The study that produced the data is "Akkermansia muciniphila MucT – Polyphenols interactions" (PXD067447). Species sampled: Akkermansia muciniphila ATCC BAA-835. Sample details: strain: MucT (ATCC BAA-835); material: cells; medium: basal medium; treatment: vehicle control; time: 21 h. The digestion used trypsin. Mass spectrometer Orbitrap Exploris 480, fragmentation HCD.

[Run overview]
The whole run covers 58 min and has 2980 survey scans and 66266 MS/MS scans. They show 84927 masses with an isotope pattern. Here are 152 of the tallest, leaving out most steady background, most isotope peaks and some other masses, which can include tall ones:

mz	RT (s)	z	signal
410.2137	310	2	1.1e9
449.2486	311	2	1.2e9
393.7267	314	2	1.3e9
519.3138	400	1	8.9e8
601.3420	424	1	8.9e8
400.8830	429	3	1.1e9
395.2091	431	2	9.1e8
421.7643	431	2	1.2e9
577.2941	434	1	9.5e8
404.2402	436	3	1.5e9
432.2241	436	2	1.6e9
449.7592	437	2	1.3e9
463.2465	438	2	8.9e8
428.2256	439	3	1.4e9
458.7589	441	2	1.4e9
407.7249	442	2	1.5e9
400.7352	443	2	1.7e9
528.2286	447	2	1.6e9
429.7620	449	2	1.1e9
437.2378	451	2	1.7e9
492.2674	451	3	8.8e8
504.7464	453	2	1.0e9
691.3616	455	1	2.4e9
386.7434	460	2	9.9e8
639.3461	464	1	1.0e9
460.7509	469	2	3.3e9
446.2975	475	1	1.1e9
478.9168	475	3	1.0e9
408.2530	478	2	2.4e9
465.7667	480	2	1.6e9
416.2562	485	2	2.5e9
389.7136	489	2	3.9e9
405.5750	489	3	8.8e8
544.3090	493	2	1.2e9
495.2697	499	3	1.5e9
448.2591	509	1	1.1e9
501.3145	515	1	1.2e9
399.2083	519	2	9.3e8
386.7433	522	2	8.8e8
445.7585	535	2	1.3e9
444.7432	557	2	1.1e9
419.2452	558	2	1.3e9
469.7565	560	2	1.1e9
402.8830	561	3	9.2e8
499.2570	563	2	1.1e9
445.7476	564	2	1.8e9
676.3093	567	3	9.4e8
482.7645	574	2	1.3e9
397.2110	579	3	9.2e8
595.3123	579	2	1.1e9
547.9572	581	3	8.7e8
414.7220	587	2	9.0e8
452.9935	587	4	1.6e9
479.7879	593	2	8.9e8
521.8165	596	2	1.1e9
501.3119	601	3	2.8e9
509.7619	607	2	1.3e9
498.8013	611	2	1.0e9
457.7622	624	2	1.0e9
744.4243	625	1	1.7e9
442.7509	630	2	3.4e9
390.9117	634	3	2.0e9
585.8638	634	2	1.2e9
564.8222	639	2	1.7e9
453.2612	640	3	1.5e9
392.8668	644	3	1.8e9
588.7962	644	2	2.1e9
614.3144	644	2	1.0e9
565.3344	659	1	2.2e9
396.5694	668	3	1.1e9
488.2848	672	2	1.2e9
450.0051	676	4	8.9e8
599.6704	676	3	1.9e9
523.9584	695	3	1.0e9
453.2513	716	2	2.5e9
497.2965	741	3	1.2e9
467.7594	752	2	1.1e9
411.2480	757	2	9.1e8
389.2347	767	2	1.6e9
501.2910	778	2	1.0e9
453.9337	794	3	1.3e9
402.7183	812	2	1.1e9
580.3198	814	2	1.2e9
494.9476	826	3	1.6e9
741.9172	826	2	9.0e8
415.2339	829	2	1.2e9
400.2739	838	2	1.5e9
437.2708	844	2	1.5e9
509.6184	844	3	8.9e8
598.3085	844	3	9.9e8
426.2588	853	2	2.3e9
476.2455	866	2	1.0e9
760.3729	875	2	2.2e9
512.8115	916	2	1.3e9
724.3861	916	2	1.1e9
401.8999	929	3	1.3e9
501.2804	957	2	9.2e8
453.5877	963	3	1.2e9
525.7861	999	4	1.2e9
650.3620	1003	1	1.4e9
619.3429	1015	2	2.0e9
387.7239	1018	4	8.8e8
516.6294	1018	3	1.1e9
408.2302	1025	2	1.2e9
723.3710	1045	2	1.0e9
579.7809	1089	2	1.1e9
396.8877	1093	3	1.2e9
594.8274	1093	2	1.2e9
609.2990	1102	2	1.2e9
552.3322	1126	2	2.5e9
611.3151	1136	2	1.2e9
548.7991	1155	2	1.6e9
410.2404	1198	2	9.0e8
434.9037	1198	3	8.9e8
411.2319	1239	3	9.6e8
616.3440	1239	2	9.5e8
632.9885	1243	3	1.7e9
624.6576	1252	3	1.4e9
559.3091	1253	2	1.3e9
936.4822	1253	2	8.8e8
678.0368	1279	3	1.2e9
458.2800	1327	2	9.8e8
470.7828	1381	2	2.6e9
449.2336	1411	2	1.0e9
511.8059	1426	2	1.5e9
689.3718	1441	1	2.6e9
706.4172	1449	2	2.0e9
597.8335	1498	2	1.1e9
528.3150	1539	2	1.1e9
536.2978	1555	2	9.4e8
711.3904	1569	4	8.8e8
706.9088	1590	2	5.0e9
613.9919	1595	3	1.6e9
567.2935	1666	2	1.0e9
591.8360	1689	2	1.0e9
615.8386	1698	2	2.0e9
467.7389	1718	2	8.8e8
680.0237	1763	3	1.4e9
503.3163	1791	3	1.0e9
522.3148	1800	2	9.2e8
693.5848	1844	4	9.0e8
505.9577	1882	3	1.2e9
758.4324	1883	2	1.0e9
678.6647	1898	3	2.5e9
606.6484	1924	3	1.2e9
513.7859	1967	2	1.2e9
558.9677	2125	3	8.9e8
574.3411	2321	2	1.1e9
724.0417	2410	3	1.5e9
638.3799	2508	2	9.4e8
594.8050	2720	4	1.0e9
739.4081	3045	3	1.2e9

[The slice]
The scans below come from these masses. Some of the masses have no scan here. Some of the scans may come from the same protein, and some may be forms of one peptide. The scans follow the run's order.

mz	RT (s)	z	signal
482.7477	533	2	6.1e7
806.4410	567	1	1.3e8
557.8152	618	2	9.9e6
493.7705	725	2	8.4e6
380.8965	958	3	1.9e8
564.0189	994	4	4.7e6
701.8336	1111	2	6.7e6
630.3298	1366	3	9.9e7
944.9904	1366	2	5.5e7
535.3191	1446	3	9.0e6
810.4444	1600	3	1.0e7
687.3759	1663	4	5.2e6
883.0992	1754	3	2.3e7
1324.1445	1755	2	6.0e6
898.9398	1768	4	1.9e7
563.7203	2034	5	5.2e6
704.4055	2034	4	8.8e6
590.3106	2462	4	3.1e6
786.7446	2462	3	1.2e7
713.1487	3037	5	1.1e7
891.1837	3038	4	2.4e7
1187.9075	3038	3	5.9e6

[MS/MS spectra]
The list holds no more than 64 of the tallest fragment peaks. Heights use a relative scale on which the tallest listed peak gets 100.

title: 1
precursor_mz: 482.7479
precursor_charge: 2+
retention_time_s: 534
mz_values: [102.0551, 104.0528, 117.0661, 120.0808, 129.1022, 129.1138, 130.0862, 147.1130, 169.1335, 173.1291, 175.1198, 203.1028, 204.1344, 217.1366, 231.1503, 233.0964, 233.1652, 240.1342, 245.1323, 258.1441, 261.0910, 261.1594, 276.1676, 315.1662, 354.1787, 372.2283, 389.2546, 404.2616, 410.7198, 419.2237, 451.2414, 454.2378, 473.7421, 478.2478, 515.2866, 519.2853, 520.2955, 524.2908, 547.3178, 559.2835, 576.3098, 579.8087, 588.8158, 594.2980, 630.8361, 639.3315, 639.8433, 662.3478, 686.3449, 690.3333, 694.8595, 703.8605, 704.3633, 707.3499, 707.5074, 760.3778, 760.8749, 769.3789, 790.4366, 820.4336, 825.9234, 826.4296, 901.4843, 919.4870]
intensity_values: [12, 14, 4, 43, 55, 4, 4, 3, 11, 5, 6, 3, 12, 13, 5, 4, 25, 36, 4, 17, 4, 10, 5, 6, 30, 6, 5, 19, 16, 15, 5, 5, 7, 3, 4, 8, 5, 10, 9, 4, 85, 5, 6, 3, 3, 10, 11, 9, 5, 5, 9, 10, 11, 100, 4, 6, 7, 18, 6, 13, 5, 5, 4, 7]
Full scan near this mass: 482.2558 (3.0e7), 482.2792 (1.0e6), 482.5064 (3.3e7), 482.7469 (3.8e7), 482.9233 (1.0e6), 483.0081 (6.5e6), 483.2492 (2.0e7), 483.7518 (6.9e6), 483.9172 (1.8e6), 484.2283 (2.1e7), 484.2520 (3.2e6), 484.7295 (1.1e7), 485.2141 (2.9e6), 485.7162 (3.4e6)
Suggested sequence: GSIMGDKTR
Confidence in the match: 0.99
Fragment matches: 707.3499 (y6), 576.3098 (y5), 240.1342 (b3-H2O), 354.1787 (y6++), 404.2616 (y3), 258.1441 (b3), 410.7198 (y7++), 104.0528 (immonium M), 217.1366 (internal IM-CO), 820.4336 (y7), 519.2853 (y4), 473.7421 (parent-H2O++), 175.1198 (y1), 454.2378 (y8++), 690.3333 (y6-NH3), 276.1676 (y2), 117.0661 (a2), 245.1323 (internal IM), 559.2835 (y5-NH3), 129.1138 (immonium R)

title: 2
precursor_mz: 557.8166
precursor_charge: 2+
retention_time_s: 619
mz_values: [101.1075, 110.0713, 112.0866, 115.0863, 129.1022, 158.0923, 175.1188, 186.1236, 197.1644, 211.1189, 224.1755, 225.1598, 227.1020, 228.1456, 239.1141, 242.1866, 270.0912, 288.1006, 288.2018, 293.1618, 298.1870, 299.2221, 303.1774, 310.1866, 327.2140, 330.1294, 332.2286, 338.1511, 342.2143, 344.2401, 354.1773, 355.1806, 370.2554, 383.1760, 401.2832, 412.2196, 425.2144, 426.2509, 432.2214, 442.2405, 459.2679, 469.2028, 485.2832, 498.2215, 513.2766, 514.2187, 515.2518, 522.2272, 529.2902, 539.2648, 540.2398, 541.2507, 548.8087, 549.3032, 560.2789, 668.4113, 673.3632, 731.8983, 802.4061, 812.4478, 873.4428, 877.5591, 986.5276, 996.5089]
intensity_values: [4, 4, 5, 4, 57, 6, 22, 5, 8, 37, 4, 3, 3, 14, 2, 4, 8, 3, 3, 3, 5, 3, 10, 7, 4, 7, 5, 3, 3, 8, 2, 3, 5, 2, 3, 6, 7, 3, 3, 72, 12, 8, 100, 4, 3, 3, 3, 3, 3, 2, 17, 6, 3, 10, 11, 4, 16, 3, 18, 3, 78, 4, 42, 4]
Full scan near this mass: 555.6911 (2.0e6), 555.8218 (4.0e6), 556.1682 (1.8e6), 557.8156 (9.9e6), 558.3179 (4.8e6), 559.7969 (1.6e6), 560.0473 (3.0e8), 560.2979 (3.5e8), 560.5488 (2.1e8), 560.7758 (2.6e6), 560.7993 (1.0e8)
Suggested sequence: KLAEIQEQR
Confidence in the match: 0.99
Fragment matches: 873.4428 (y7), 986.5276 (y8), 175.1188 (y1), 802.4061 (y6), 673.3632 (y5), 560.2789 (y4), 303.1774 (y2), 549.3032 (parent-NH3++), 158.0923 (y1-NH3), 112.0866 (immonium R-NH3), 242.1866 (b2), 101.1075 (a1), 224.1755 (b2-H2O), 432.2214 (y3), 548.8087 (parent-H2O++), 225.1598 (b2-NH3), 812.4478 (b7)

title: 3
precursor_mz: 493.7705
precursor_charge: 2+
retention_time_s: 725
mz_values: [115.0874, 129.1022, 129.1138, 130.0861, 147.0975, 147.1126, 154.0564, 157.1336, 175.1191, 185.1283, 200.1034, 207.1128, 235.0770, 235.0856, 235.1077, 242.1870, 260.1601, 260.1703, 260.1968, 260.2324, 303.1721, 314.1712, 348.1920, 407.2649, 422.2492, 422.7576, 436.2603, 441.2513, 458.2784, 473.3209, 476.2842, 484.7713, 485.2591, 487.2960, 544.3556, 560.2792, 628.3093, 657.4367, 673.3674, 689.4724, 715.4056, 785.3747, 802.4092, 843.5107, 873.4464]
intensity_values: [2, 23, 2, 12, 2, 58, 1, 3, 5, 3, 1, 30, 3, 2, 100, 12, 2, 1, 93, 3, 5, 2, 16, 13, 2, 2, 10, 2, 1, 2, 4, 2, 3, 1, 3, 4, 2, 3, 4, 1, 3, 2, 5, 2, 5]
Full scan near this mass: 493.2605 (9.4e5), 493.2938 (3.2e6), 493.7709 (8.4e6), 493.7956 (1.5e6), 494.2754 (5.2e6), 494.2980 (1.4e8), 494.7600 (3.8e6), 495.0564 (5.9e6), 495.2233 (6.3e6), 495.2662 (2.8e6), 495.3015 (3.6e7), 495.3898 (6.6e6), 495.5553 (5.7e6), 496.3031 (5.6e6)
Compared with scan 2, this peptide measures about 128.09 Da lighter. Recurring here: that scan's y1, y2, y4, y5, y6 and y7.
Suggested sequence: LAEIQEQR
Confidence in the match: 0.90
Fragment matches: 802.4092 (y6), 303.1721 (y2), 873.4464 (y7), 175.1191 (y1), 673.3674 (y5), 560.2792 (y4), 185.1283 (b2), 485.2591 (parent-NH3++), 157.1336 (a2), 314.1712 (b3), 785.3747 (y6-NH3), 129.1138 (immonium R)

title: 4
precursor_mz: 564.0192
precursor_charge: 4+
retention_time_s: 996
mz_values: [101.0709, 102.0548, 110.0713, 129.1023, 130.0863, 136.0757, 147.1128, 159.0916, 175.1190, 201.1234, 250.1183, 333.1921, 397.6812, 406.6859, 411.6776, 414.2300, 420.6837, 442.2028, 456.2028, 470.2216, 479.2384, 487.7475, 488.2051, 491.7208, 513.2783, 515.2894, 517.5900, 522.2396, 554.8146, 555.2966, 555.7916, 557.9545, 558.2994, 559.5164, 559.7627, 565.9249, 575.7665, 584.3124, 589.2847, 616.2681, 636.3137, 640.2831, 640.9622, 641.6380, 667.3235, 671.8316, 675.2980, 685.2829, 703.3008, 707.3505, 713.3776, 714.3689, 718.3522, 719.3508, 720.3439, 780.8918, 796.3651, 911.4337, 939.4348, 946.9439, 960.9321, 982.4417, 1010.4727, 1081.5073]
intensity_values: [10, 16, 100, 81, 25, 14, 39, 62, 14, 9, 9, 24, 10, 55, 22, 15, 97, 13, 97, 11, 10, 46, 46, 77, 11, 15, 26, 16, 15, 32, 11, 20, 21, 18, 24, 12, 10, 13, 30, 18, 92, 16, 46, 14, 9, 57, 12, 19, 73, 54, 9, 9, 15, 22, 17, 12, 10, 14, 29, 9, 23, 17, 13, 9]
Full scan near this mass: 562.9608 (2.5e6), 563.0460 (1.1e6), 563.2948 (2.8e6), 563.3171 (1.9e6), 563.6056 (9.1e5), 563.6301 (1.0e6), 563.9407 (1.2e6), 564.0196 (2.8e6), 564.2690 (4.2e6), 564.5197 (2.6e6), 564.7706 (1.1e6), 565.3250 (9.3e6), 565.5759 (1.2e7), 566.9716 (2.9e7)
Suggested sequence: SREDAGSHAAPAEERMPQWK
Confidence in the match: 0.99
Fragment matches: 110.0713 (immonium H), 456.2028 (b9++), 420.6837 (b8++), 636.3137 (y10++), 129.1023 (y1-H2O), 491.7208 (b10++), 703.3008 (b7), 159.0916 (immonium W), 671.8316 (y11++), 707.3505 (y12++), 487.7475 (y7++), 488.2051 (b4), 640.9622 (b18+++), 147.1128 (y1), 589.2847 (y16+++), 517.5900 (y13+++), 130.0863 (y1-NH3), 559.7627 (parent-NH3++++), 333.1921 (y2), 960.9321 (b18++), 411.6776 (b8-H2O++), 558.2994 (y4), 685.2829 (b7-H2O), 616.2681 (b6), 559.5164 (parent-H2O++++), 982.4417 (b10), 640.2831 (b13++), 522.2396 (b15+++), 102.0548 (immonium E), 565.9249 (b16+++), 479.2384 (y7-NH3++), 101.0709 (immonium Q), 575.7665 (b12++)

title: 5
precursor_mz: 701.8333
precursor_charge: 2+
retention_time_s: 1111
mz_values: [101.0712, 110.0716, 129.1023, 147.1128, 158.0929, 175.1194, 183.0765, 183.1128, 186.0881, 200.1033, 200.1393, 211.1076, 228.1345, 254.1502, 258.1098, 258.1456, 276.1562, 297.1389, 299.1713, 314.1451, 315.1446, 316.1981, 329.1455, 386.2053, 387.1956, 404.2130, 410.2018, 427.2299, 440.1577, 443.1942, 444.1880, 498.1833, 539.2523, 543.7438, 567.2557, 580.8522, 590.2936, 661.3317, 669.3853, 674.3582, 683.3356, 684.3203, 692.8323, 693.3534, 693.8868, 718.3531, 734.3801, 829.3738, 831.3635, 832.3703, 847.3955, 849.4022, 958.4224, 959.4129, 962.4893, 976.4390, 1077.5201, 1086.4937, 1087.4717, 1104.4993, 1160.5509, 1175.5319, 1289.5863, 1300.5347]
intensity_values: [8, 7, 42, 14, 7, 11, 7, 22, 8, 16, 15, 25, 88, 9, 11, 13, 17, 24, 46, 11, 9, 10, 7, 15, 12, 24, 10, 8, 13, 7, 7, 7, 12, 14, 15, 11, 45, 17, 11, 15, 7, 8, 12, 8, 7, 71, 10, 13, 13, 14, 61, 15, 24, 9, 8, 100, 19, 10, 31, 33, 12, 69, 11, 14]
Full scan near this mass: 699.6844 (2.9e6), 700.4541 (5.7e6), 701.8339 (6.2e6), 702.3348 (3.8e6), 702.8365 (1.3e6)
Suggested sequence: LNAQEEGAWQEK
Confidence in the match: 0.99
Fragment matches: 976.4390 (y8), 228.1345 (b2), 718.3531 (y6), 1175.5319 (y10), 847.3955 (y7), 299.1713 (b3), 590.2936 (y4), 129.1023 (y1-H2O), 1104.4993 (y9), 1087.4717 (y9-NH3), 211.1076 (b2-NH3), 404.2130 (y3), 958.4224 (y8-H2O), 276.1562 (y2), 661.3317 (y5), 200.1033 (internal AQ), 386.2053 (y3-H2O), 200.1393 (a2), 543.7438 (y9-H2O++), 147.1128 (y1), 258.1456 (y2-H2O), 539.2523 (b5-NH3), 692.8323 (parent-H2O++), 1289.5863 (y11), 314.1451 (internal NAQ), 258.1098 (internal QE), 410.2018 (b4-NH3), 1086.4937 (y9-H2O), 315.1446 (internal WQ), 959.4129 (y8-NH3), 427.2299 (b4), 101.0712 (immonium Q), 186.0881 (internal NA), 158.0929 (internal NA-CO), 444.1880 (internal WQE), 329.1455 (internal AQE)

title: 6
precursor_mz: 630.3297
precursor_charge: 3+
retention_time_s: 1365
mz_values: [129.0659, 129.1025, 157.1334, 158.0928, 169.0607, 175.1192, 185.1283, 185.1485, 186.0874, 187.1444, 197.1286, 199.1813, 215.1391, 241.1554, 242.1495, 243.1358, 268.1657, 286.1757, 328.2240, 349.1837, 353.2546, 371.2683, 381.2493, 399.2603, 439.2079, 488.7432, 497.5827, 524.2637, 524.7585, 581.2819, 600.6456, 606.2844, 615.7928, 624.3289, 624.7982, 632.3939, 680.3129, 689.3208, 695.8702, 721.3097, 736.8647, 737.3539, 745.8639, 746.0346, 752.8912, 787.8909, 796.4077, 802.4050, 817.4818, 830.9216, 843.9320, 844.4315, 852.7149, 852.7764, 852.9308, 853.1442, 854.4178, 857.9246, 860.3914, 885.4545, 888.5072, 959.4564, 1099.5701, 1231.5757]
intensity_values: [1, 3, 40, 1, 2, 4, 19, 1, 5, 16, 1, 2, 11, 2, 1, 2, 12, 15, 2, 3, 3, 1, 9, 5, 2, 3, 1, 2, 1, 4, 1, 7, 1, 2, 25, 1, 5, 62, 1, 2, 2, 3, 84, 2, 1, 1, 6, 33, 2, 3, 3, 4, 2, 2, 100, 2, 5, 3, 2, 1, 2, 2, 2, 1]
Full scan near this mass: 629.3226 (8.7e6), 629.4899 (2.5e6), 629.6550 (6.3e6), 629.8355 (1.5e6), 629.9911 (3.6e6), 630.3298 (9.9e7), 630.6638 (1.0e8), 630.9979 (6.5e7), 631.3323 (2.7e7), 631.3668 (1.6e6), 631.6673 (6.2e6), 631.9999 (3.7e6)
Suggested sequence: AITLIESNAVRDQESSR
Confidence in the match: 0.99
Fragment matches: 852.9308 (y15++), 745.8639 (y13++), 689.3208 (y12++), 157.1334 (a2), 802.4050 (y14++), 624.7982 (y11++), 185.1283 (b2), 187.1444 (internal IT-CO), 286.1757 (b3), 268.1657 (b3-H2O), 215.1391 (internal IT), 381.2493 (b4-H2O), 606.2844 (y5), 186.0874 (internal NA), 399.2603 (b4), 680.3129 (y12-H2O++), 844.4315 (y15-H2O++ 13C), 175.1192 (y1), 581.2819 (y10++), 349.1837 (y3), 843.9320 (y15-H2O++), 488.7432 (y8++), 857.9246 (b16++), 737.3539 (y13-NH3++), 624.3289 (parent-H2O+++), 328.2240 (internal ITL), 860.3914 (y7-NH3), 736.8647 (y13-H2O++), 721.3097 (y6), 524.2637 (y9++), 243.1358 (internal IE), 959.4564 (y8-NH3), 439.2079 (y7++), 197.1286 (internal IT-H2O), 1231.5757 (y11-NH3), 158.0928 (y1-NH3), 615.7928 (y11-H2O++)

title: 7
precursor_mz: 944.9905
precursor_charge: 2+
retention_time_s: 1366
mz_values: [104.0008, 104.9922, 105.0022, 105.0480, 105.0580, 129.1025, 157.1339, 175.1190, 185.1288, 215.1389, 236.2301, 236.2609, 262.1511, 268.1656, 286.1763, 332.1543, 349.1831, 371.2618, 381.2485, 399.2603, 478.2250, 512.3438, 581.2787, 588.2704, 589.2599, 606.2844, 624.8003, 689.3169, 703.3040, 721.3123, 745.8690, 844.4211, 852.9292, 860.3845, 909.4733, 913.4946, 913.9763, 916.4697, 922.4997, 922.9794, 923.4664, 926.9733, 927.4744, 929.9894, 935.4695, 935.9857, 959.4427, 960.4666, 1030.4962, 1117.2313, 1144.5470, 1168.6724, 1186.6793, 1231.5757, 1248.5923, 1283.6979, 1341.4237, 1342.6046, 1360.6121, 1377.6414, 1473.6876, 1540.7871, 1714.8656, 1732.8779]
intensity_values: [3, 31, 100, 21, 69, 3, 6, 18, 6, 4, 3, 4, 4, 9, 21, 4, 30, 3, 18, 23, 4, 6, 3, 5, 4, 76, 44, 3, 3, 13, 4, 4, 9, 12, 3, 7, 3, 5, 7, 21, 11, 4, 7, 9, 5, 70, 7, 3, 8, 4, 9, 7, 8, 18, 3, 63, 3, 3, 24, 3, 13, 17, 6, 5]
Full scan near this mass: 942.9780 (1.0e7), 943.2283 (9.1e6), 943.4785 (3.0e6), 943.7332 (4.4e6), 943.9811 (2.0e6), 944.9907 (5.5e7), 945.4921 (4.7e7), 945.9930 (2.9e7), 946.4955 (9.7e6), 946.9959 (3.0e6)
The same neutral mass as scan 6, in a different charge state and at about the same time. Shared peaks include scan 6's y3, y5, y6, y10++, y11++, y12++, y13++ and y15++.
Suggested sequence: AITLIESNAVRDQESSR
Confidence in the match: 0.99
Fragment matches: 606.2844 (y5), 935.9857 (parent-H2O++), 1283.6979 (b12), 624.8003 (y11++), 349.1831 (y3), 1360.6121 (y12-NH3), 399.2603 (b4), 286.1763 (b3), 381.2485 (b4-H2O), 175.1190 (y1), 1231.5757 (y11-NH3), 1540.7871 (b14), 1473.6876 (y13-NH3), 721.3123 (y6), 860.3845 (y7-NH3), 852.9292 (y15++), 268.1656 (b3-H2O), 1030.4962 (y9-NH3), 1168.6724 (b11), 913.4946 (b9), 512.3438 (b5), 157.1339 (a2), 1714.8656 (b16), 185.1288 (b2), 588.2704 (y5-H2O), 215.1389 (internal IT), 332.1543 (y3-NH3), 844.4211 (y15-NH3++), 262.1511 (y2), 478.2250 (y4), 745.8690 (y13++), 589.2599 (y5-NH3), 909.4733 (y16++), 1377.6414 (y12), 1248.5923 (y11), 689.3169 (y12++), 703.3040 (y6-H2O), 581.2787 (y10++)

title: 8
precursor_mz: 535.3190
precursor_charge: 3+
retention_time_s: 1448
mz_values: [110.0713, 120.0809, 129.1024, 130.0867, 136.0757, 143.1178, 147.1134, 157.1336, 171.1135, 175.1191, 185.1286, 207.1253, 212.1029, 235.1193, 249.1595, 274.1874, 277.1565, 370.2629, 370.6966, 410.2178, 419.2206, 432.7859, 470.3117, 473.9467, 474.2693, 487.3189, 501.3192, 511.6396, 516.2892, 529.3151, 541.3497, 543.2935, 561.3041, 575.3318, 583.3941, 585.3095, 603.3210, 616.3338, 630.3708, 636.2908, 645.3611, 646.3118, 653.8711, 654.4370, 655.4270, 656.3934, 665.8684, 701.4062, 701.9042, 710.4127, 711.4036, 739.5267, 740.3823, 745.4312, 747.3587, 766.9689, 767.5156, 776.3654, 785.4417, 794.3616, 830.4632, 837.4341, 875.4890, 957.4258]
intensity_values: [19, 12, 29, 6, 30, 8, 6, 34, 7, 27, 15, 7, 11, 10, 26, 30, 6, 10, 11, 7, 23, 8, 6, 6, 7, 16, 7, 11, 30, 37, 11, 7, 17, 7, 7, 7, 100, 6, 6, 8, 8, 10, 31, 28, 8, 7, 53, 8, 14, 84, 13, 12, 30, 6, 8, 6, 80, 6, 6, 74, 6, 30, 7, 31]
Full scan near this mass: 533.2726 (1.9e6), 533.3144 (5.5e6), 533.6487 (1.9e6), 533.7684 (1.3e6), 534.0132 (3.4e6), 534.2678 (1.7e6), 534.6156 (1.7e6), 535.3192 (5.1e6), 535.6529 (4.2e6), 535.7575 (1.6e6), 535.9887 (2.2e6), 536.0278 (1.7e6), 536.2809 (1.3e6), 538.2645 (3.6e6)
Suggested sequence: ALISRLLPHSGNAVR
Confidence in the match: 0.99
Fragment matches: 603.3210 (y6), 710.4127 (y13++), 767.5156 (b7), 529.3151 (parent-H2O+++), 157.1336 (a2), 653.8711 (y12++), 516.2892 (y5), 837.4341 (y8), 274.1874 (y2), 740.3823 (y7), 654.4370 (b6), 175.1191 (y1), 419.2206 (y8++), 110.0713 (immonium H), 185.1286 (b2), 701.9042 (y13-NH3++), 370.6966 (y7++), 511.6396 (y14+++), 541.3497 (b5), 235.1193 (internal PH), 432.7859 (b8++), 701.4062 (y13-H2O++), 143.1178 (internal AV-CO), 645.3611 (y12-NH3++), 410.2178 (y8-H2O++), 585.3095 (y6-H2O), 501.3192 (b9++), 171.1135 (internal AV), 207.1253 (internal PH-CO), 630.3708 (b12++), 473.9467 (y13+++), 470.3117 (internal LISR)

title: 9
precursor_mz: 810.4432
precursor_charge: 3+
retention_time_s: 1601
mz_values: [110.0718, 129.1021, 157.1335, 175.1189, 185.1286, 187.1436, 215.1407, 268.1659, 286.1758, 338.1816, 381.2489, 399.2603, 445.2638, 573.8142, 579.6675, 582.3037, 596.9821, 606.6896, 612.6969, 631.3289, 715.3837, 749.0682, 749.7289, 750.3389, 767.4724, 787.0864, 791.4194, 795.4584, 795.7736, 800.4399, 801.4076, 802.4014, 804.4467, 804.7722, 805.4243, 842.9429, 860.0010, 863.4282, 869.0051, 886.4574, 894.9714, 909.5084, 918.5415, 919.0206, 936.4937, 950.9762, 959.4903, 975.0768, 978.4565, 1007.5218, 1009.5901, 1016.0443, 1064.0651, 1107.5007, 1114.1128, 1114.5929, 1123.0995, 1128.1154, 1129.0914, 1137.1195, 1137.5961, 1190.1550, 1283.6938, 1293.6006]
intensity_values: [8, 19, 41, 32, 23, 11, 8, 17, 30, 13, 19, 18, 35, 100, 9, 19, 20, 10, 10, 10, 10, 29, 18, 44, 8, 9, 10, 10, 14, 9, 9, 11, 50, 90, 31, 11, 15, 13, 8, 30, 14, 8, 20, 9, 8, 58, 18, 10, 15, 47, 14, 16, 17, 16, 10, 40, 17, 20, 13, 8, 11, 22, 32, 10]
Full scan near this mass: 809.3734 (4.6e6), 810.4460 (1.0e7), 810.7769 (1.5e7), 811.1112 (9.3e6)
Relative to scan 6, this peptide measures about 540.34 Da heavier. Shared peaks include that scan's b2, b3, b4 and y1. Shifted by that mass, divided by the ion's charge: that scan's y11++ to 894.9714 (y16++ here), y12++ to 959.4903 (y17++ here), y15++ to 1123.0995 (y20++ here).
Suggested sequence: AITLIESNAVRDQESSRALISR
Confidence in the match: 0.90
Fragment matches: 573.8142 (y10++), 804.7722 (parent-NH3+++), 950.9762 (y17-NH3++), 1007.5218 (y18-NH3++), 157.1335 (a2), 1114.5929 (y20-NH3++), 445.2638 (y8++), 1283.6938 (b12), 175.1189 (y1), 286.1758 (b3), 886.4574 (y16-NH3++), 749.0682 (y20+++), 185.1286 (b2), 381.2489 (b4-H2O), 959.4903 (y17++), 399.2603 (b4), 1123.0995 (y20++), 1064.0651 (y19-NH3++), 268.1659 (b3-H2O), 894.9714 (y16++), 187.1436 (internal IT-CO), 842.9429 (y15-NH3++), 631.3289 (y11++), 715.3837 (y19+++), 215.1407 (internal IT)

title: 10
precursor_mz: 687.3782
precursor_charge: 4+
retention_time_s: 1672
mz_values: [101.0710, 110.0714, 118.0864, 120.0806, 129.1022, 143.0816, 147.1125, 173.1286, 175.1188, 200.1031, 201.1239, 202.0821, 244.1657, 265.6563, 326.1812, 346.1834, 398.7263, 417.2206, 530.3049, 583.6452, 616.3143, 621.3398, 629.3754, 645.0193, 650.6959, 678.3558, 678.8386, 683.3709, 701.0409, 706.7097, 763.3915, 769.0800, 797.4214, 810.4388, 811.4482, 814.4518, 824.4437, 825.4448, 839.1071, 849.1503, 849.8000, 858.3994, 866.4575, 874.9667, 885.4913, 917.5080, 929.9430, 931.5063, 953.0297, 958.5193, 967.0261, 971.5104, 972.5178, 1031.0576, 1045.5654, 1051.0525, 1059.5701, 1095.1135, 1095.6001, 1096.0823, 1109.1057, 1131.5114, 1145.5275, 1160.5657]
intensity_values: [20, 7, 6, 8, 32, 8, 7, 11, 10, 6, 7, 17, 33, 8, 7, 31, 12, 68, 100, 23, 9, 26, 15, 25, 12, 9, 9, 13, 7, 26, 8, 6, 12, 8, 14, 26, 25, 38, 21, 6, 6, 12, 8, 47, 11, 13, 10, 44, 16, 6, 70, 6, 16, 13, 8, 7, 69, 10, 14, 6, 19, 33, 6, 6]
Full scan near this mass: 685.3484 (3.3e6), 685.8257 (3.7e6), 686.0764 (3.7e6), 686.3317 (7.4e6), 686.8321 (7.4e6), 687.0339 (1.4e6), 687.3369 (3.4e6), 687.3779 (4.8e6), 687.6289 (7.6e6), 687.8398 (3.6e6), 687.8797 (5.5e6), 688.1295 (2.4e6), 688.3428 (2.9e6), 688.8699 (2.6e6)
Suggested sequence: SNIKFARPHRPSVEELAQGVLAGNR
Confidence in the match: 0.99
Fragment matches: 530.3049 (y5), 967.0261 (b17++), 1059.5701 (b19++), 417.2206 (y4), 874.9667 (b15++), 931.5063 (b16++), 346.1834 (y3), 814.4518 (y8), 706.7097 (b19+++), 621.3398 (b16+++), 645.0193 (b17+++), 583.6452 (b15+++), 101.0710 (immonium Q), 1109.1057 (b20++), 202.0821 (b2), 629.3754 (y6), 811.4482 (y22+++), 1031.0576 (b18++), 797.4214 (y8-NH3), 885.4913 (y9), 175.1188 (y1), 866.4575 (b15-NH3++), 120.0806 (immonium F), 265.6563 (y5++), 810.4388 (b14++), 110.0714 (immonium H), 1051.0525 (b19-NH3++), 200.1031 (internal AQ), 958.5193 (b17-NH3++), 849.1503 (y23+++)

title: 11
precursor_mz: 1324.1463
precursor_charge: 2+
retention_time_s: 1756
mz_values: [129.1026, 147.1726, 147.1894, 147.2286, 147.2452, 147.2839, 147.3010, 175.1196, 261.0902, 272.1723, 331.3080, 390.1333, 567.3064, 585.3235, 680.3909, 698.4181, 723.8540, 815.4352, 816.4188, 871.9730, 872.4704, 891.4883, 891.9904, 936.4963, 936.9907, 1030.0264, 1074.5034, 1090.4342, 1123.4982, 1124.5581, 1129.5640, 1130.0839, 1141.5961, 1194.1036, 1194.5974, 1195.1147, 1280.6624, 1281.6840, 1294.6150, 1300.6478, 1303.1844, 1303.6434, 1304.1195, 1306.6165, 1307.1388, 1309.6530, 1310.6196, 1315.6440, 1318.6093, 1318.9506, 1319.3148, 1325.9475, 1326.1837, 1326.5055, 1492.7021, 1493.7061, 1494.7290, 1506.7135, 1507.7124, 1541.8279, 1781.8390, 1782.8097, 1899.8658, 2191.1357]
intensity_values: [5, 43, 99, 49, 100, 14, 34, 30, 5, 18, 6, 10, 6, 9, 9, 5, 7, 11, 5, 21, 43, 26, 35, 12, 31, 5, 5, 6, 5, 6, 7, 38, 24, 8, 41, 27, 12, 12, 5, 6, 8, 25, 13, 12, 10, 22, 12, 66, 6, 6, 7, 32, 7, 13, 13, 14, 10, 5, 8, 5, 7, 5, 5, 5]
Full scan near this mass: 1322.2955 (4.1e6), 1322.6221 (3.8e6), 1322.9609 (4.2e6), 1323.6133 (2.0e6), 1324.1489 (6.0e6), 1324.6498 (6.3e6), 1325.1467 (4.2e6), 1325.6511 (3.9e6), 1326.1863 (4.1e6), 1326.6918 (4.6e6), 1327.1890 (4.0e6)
Suggested sequence: MEELSGEENAFIRPSPSGGSLGGVAR
Confidence in the match: 0.90
Fragment matches: 1315.6440 (parent-NH3++), 872.4704 (y18++ 13C), 175.1196 (y1), 1141.5961 (y13), 871.9730 (y18++), 1280.6624 (y14-NH3), 936.4963 (y19++), 390.1333 (b3), 1194.1036 (y24++), 1507.7124 (b13 13C), 1129.5640 (y23++), 1090.4342 (b10), 1124.5581 (y13-NH3), 1506.7135 (b13), 261.0902 (b2)

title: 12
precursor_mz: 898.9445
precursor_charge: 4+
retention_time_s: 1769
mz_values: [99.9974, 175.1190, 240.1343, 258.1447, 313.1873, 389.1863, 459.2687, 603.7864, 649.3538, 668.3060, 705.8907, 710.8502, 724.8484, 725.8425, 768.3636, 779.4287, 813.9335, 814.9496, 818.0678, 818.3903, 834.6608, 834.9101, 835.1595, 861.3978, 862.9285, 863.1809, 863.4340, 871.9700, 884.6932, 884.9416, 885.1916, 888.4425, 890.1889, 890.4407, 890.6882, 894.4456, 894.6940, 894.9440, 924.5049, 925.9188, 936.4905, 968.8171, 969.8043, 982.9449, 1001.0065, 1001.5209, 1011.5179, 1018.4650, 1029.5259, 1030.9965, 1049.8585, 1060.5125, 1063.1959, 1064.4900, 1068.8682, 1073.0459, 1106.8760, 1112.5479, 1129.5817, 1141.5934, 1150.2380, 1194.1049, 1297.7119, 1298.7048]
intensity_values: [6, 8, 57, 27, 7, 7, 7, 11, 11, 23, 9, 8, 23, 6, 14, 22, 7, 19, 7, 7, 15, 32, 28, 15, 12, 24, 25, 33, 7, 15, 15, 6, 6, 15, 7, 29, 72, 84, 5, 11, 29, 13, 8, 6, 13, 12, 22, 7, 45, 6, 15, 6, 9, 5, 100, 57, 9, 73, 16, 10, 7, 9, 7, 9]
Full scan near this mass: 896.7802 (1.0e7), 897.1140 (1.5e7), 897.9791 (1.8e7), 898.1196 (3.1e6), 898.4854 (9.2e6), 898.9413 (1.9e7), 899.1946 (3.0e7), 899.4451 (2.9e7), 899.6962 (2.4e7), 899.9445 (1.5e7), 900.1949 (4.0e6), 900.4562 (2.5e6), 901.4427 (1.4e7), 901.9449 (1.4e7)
Against scan 11, this peptide measures about 945.47 Da heavier. Recurring here: that scan's y1, y13, y18++, y19++, y23++ and y24++.
Suggested sequence: GSIMGDKTRMEELSGEENAFIRPSPSGGSLGGVAR
Confidence in the match: 0.99
Fragment matches: 1068.8682 (y31+++), 894.9440 (parent-NH3++++ 13C), 1112.5479 (y32+++), 894.6940 (parent-NH3++++), 240.1343 (b3-H2O), 1073.0459 (y22++), 1029.5259 (y21++), 871.9700 (y18++), 834.9101 (y32++++ 13C), 936.4905 (y19++), 894.4456 (parent-H2O++++), 835.1595 (y32++++ 13C2), 258.1447 (b3), 863.4340 (y33++++ 13C2), 863.1809 (y33++++ 13C), 724.8484 (b13++), 668.3060 (b12++), 779.4287 (y16++), 1011.5179 (y29+++), 814.9496 (y17++), 1129.5817 (y23++), 1049.8585 (y30+++), 834.6608 (y32++++), 861.3978 (b16++), 884.9416 (y34++++ 13C), 885.1916 (y34++++ 13C2), 768.3636 (b14++), 1001.0065 (y20++), 968.8171 (y28+++), 862.9285 (y33++++), 925.9188 (b17++), 649.3538 (y14++), 603.7864 (b11++), 1141.5934 (y13), 1298.7048 (y14 13C), 705.8907 (y15++), 1194.1049 (y24++), 175.1190 (y1), 884.6932 (y34++++), 459.2687 (y5), 1150.2380 (y33+++), 1018.4650 (b19++), 1297.7119 (y14), 389.1863 (b4), 818.0678 (b22+++), 982.9449 (b18++)

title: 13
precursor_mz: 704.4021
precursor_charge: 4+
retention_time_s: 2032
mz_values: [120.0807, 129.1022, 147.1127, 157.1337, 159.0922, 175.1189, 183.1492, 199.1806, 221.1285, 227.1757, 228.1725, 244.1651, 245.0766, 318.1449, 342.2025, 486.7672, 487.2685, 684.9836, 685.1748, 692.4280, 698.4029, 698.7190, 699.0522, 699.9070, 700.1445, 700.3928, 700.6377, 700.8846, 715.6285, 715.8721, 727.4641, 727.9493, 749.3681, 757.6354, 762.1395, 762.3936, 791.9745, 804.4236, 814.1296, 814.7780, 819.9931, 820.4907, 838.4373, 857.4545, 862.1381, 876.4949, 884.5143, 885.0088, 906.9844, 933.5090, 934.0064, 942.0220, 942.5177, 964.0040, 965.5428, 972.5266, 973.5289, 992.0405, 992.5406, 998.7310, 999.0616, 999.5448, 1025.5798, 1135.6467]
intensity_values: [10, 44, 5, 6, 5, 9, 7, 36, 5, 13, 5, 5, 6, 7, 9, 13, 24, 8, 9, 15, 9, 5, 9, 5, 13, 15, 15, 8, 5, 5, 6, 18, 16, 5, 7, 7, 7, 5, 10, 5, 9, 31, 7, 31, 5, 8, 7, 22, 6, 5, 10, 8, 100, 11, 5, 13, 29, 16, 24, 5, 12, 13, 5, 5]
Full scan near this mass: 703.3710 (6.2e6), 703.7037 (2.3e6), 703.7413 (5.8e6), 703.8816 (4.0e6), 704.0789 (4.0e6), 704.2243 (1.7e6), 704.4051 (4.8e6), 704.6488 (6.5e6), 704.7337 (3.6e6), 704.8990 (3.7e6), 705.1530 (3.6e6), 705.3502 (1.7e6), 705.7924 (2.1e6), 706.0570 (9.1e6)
Suggested sequence: FARPHRPSVEELAQGVLAGNRALLGR
Confidence in the match: 0.60
Fragment matches: 700.3928 (parent-NH3++++ 13C), 700.6377 (parent-NH3++++ 13C2), 700.1445 (parent-NH3++++), 999.5448 (b19-H2O++), 814.1296 (y23+++), 120.0807 (immonium F), 698.4029 (y14++), 175.1189 (y1), 700.8846 (parent-NH3++++ 13C3), 838.4373 (b15++), 1025.5798 (y20++)

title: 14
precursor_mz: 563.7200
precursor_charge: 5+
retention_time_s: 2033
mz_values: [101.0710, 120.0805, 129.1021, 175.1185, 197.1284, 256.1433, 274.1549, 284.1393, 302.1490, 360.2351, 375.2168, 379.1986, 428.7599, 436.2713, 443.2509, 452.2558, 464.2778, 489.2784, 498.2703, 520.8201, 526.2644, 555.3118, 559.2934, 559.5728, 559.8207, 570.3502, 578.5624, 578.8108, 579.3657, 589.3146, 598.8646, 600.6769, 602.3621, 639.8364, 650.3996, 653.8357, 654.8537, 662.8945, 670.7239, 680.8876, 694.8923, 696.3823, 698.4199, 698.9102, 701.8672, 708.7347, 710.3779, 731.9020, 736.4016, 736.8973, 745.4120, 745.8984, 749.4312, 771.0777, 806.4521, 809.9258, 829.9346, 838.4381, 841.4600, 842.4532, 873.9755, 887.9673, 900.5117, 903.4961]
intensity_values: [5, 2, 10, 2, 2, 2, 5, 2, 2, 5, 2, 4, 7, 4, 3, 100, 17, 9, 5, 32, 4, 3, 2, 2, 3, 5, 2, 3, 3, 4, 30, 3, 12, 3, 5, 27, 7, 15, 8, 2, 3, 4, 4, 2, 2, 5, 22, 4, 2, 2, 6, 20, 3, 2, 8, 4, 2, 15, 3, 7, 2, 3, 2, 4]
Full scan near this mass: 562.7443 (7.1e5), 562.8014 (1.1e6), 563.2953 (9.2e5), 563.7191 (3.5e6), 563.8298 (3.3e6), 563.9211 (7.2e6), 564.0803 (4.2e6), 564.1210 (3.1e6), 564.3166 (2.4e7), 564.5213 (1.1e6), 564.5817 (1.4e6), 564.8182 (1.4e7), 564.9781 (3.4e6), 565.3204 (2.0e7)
Suggested sequence: FARPHRPSVEELAQGVLAGNRALLGR
Confidence in the match: 0.90
Fragment matches: 520.8201 (y10++), 598.8646 (y12++), 653.8357 (b11++), 710.3779 (b12++), 745.8984 (b13++), 464.2778 (y9++), 838.4381 (b15++), 662.8945 (y13++), 428.7599 (y8++), 570.3502 (y11++), 101.0710 (immonium Q), 589.3146 (b10++), 809.9258 (b14++), 887.9673 (b16++), 736.8973 (b13-H2O++), 559.2934 (b15+++), 375.2168 (b3), 701.8672 (b12-NH3++), 120.0805 (immonium F), 175.1185 (y1)

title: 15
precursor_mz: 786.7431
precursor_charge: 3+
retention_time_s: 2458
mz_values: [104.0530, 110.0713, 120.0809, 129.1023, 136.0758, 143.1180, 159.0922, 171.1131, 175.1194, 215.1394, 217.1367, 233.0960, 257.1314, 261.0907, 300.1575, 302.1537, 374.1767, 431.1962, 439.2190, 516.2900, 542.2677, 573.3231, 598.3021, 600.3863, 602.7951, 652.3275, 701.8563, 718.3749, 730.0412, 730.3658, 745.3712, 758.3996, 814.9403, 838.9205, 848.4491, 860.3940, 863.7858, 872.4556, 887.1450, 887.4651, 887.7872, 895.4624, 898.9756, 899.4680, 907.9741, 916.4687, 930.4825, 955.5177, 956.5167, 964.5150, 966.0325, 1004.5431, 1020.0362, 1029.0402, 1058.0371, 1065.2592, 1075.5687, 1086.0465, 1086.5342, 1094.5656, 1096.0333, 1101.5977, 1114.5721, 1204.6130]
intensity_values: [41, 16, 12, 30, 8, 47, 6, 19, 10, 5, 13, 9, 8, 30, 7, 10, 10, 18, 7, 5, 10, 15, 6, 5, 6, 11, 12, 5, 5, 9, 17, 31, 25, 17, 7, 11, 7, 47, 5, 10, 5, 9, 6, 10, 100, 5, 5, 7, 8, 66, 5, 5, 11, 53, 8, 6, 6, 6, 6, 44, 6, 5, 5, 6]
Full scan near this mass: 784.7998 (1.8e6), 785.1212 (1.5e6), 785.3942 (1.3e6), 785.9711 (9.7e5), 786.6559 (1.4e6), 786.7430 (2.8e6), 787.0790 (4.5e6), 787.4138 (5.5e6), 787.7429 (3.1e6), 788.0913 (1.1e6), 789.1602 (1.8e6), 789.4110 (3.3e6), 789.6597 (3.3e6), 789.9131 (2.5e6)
Suggested sequence: GIMELADILVVTKDDGDNRQR
Confidence in the match: 0.99
Fragment matches: 907.9741 (y16++), 964.5150 (y17++), 1029.0402 (y18++), 143.1180 (a2), 872.4556 (y15++), 1094.5656 (y19++), 104.0530 (immonium M), 758.3996 (y13++), 261.0907 (internal ME), 814.9403 (y14++), 171.1131 (b2), 431.1962 (b4), 745.3712 (y6), 573.3231 (y4), 701.8563 (y12++), 860.3940 (y7), 1020.0362 (y18-H2O++), 652.3275 (y11++), 374.1767 (internal IME), 899.4680 (y16-NH3++), 175.1194 (y1), 302.1537 (b3), 233.0960 (internal ME-CO), 956.5167 (b9), 300.1575 (internal LAD), 955.5177 (y17-H2O++), 898.9756 (y16-H2O++), 1086.0465 (y19-NH3++), 730.0412 (y19+++)

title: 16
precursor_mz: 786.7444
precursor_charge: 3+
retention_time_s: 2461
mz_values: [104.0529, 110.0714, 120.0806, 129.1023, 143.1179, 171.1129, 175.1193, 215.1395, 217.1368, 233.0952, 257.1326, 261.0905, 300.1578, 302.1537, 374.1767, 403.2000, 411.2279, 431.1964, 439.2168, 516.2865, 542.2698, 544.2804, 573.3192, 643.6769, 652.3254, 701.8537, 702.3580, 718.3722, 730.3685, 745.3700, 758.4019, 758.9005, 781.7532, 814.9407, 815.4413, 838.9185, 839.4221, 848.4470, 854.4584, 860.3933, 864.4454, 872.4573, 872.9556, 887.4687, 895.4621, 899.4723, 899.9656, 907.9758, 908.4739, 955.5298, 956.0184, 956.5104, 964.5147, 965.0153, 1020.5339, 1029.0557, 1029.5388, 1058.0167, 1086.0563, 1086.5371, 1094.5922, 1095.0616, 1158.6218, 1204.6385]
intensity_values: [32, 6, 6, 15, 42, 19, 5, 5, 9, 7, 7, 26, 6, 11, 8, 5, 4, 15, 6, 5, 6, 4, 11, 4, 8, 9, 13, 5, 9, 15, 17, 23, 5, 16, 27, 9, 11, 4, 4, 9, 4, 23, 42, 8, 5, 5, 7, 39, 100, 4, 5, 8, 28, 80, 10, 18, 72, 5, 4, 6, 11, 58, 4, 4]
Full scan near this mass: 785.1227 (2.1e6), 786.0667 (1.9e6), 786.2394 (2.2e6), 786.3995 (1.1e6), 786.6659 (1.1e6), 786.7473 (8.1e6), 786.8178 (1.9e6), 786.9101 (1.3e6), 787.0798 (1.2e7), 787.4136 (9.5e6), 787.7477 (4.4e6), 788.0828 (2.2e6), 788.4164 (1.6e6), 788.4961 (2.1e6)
The same precursor as scan 15 and at about the same time. Shared peaks include that scan's y7, y11++, y12++, y13++, y14++, y15++, y16++ and y17++.
Suggested sequence: GIMELADILVVTKDDGDNRQR
Confidence in the match: 0.99
Fragment matches: 143.1179 (a2), 872.9556 (y15++ 13C), 907.9758 (y16++), 104.0529 (immonium M), 964.5147 (y17++), 815.4413 (y14++ 13C), 872.4573 (y15++), 758.9005 (y13++ 13C), 171.1129 (b2), 758.4019 (y13++), 814.9407 (y14++), 745.3700 (y6), 431.1964 (b4), 702.3580 (y12++ 13C), 302.1537 (b3), 573.3192 (y4), 1020.5339 (y18-NH3++), 701.8537 (y12++), 860.3933 (y7), 652.3254 (y11++), 956.5104 (b9), 374.1767 (internal IME), 300.1578 (internal LAD), 175.1193 (y1), 899.4723 (y16-NH3++), 403.2000 (a4), 516.2865 (a5), 1086.0563 (y19-NH3++), 544.2804 (b5)

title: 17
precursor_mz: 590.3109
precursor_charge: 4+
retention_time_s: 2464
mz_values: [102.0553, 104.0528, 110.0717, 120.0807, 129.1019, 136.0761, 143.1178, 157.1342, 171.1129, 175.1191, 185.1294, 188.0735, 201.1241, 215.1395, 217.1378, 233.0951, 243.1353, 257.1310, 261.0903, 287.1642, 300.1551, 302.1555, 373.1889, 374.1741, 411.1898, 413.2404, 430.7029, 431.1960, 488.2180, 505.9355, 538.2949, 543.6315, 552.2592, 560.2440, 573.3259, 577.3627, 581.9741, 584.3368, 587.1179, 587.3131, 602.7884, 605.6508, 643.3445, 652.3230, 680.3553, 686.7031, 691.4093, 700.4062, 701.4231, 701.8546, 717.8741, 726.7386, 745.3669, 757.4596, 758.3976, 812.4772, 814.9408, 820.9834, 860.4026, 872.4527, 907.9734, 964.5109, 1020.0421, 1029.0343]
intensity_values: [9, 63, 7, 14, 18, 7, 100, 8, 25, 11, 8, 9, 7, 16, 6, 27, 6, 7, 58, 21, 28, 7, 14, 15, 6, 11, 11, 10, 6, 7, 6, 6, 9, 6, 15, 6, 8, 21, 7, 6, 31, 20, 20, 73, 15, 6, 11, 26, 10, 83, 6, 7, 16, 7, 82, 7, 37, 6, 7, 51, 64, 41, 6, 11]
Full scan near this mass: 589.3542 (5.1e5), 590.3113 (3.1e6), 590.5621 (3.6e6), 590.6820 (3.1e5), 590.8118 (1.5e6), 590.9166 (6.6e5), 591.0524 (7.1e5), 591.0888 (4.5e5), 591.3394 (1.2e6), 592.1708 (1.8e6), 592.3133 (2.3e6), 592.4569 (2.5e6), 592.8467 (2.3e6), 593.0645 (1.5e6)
Same neutral mass as scan 16, in a different charge state and at about the same time. The peaks in common include that scan's y7, y11++, y12++, y13++, y14++, y15++, y16++ and y17++.
Suggested sequence: GIMELADILVVTKDDGDNRQR
Confidence in the match: 0.99
Fragment matches: 143.1178 (a2), 701.8546 (y12++), 758.3976 (y13++), 652.3230 (y11++), 907.9734 (y16++), 104.0528 (immonium M), 261.0903 (internal ME), 872.4527 (y15++), 964.5109 (y17++), 814.9408 (y14++), 602.7884 (y10++), 300.1551 (internal LAD), 233.0951 (internal ME-CO), 171.1129 (b2), 287.1642 (y4++), 605.6508 (y16+++), 643.3445 (y17+++), 745.3669 (y6), 215.1395 (internal EL-CO), 374.1741 (internal IME), 573.3259 (y4), 373.1889 (y6++), 430.7029 (y7++), 1029.0343 (y18++), 175.1191 (y1), 413.2404 (internal LADI), 431.1960 (b4), 552.2592 (y9++), 102.0553 (immonium E), 185.1294 (internal LA), 157.1342 (internal LA-CO), 581.9741 (y15+++), 201.1241 (internal VT), 860.4026 (y7), 505.9355 (y13+++), 302.1555 (b3), 488.2180 (y8++), 543.6315 (y14+++), 1020.0421 (y18-H2O++), 243.1353 (internal EL)

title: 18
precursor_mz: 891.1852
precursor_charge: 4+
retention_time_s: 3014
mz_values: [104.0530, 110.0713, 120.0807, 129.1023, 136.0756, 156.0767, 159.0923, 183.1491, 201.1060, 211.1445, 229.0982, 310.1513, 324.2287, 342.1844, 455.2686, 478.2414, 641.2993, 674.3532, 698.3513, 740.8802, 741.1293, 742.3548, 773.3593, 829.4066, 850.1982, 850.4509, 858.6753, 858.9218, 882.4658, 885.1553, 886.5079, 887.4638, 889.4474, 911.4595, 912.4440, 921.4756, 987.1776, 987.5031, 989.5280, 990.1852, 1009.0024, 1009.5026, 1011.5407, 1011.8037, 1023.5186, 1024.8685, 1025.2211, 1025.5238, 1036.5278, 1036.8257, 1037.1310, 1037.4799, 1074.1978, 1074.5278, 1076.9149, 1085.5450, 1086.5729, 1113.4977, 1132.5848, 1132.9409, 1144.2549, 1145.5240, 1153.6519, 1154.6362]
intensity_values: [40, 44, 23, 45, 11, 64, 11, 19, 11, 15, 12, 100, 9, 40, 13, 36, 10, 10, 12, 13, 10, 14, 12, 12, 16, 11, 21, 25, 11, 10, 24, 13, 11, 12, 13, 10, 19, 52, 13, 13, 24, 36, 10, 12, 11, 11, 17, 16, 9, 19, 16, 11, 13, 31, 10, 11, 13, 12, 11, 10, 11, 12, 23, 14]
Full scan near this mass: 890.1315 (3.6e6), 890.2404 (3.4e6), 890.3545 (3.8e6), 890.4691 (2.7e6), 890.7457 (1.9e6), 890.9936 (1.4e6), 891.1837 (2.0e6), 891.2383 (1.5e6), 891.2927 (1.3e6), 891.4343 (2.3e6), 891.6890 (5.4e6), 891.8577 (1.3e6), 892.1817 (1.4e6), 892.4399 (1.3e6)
Suggested sequence: MPILENMVAGDKMDPVSAAHDLLSHFTYPAPGH
Confidence in the match: 0.90
Fragment matches: 310.1513 (y3), 156.0767 (y1), 110.0713 (immonium H), 104.0530 (immonium M), 342.1844 (b3), 478.2414 (y5), 1009.5026 (y19++ 13C), 1074.5278 (y30+++ 13C), 1009.0024 (y19++), 120.0807 (immonium F), 183.1491 (internal PI-CO), 211.1445 (internal PI), 742.3548 (y7), 1074.1978 (y30+++), 455.2686 (b4), 229.0982 (b2), 773.3593 (b14++), 1113.4977 (y10), 829.4066 (b7), 698.3513 (b6), 201.1060 (a2), 136.0756 (immonium Y), 641.2993 (y6), 324.2287 (internal PIL)

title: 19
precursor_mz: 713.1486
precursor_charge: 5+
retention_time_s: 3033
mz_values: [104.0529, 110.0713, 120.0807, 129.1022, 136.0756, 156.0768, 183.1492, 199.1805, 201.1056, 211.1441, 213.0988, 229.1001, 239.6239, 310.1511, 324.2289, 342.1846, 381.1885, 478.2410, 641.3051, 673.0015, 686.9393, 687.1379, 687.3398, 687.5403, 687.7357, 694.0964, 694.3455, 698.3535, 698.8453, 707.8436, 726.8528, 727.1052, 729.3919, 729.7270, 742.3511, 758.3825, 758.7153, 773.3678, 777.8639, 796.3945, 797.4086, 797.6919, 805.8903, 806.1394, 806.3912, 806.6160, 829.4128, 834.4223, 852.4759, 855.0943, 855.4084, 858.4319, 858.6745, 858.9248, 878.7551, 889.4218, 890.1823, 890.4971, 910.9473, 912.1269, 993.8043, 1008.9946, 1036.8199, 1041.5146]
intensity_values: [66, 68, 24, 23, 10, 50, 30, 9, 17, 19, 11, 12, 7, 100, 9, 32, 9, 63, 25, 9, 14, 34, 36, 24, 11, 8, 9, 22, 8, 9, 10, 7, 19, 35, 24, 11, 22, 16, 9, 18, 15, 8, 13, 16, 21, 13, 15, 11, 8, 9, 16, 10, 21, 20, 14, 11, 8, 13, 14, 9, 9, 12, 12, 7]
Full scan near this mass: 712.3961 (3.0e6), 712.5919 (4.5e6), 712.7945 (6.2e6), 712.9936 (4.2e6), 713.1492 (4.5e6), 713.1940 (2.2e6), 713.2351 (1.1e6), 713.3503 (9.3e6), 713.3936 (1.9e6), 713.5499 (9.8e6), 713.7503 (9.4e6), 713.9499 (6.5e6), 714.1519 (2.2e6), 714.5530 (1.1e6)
The same neutral mass as scan 18, in a different charge state and at about the same time. Recurring here: scan 18's b3, b6, y1, y3, y5, y6, y7 and y19++.
Suggested sequence: MPILENMVAGDKMDPVSAAHDLLSHFTYPAPGH
Confidence in the match: 0.90
Fragment matches: 310.1511 (y3), 110.0713 (immonium H), 104.0529 (immonium M), 478.2410 (y5), 156.0768 (y1), 687.3398 (y32^5 13C2), 687.1379 (y32^5 13C), 342.1846 (b3), 183.1492 (internal PI-CO), 641.3051 (y6), 687.5403 (y32^5 13C3), 120.0807 (immonium F), 742.3511 (y7), 698.3535 (b6), 211.1441 (internal PI), 796.3945 (y14++), 201.1056 (a2), 878.7551 (y25+++), 686.9393 (y32^5), 910.9473 (y17++), 229.1001 (b2), 1008.9946 (y19++), 889.4218 (y8), 213.0988 (y2), 136.0756 (immonium Y), 381.1885 (y4), 673.0015 (y19+++), 324.2289 (internal PIL), 239.6239 (y5++)

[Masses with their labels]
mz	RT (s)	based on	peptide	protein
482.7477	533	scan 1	GSIMGDKTR	LAO/AO transport system ATPase (B2UP59)
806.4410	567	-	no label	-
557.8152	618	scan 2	KLAEIQEQR	Uncharacterized protein (B2UMY2)
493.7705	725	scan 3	LAEIQEQR	Uncharacterized protein (B2UMY2)
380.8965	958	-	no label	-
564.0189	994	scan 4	SREDAGSHAAPAEERMPQWK	Uncharacterized protein (B2UMY2)
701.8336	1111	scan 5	LNAQEEGAWQEK	Uncharacterized protein (B2UMY2)
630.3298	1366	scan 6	AITLIESNAVRDQESSR	LAO/AO transport system ATPase (B2UP59)
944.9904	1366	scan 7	AITLIESNAVRDQESSR	LAO/AO transport system ATPase (B2UP59)
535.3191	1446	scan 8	ALISRLLPHSGNAVR	LAO/AO transport system ATPase (B2UP59)
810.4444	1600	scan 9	AITLIESNAVRDQESSRALISR	LAO/AO transport system ATPase (B2UP59)
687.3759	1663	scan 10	SNIKFARPHRPSVEELAQGVLAGNR	LAO/AO transport system ATPase (B2UP59)
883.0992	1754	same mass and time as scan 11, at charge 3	MEELSGEENAFIRPSPSGGSLGGVAR	LAO/AO transport system ATPase (B2UP59)
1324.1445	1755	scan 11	MEELSGEENAFIRPSPSGGSLGGVAR	LAO/AO transport system ATPase (B2UP59)
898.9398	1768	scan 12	GSIMGDKTRMEELSGEENAFIRPSPSGGSLGGVAR	LAO/AO transport system ATPase (B2UP59)
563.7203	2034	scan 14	FARPHRPSVEELAQGVLAGNRALLGR	LAO/AO transport system ATPase (B2UP59)
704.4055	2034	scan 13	FARPHRPSVEELAQGVLAGNRALLGR (uncertain)	LAO/AO transport system ATPase (B2UP59), if the peptide is right
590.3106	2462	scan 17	GIMELADILVVTKDDGDNRQR	LAO/AO transport system ATPase (B2UP59)
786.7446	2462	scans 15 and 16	GIMELADILVVTKDDGDNRQR	LAO/AO transport system ATPase (B2UP59)
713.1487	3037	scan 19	MPILENMVAGDKMDPVSAAHDLLSHFTYPAPGH	LAO/AO transport system ATPase (B2UP59)
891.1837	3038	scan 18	MPILENMVAGDKMDPVSAAHDLLSHFTYPAPGH	LAO/AO transport system ATPase (B2UP59)
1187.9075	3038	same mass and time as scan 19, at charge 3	MPILENMVAGDKMDPVSAAHDLLSHFTYPAPGH	LAO/AO transport system ATPase (B2UP59)

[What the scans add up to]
- Scans 1, 6, 7, 8, 9, 10, 11, 12, 14, 15, 16, 17, 18 and 19: 10 peptides of LAO/AO transport system ATPase (Amuc_2020, B2UP59). These scans cover residues 2-63, 106-140, 196-216 and 307-339 of its 339 residues. Scan 13 may belong here too.
- Scans 2, 3, 4 and 5: 4 peptides of Uncharacterized protein (Amuc_0349, B2UMY2). These scans cover residues 197-205 and 210-241 of its 265 residues.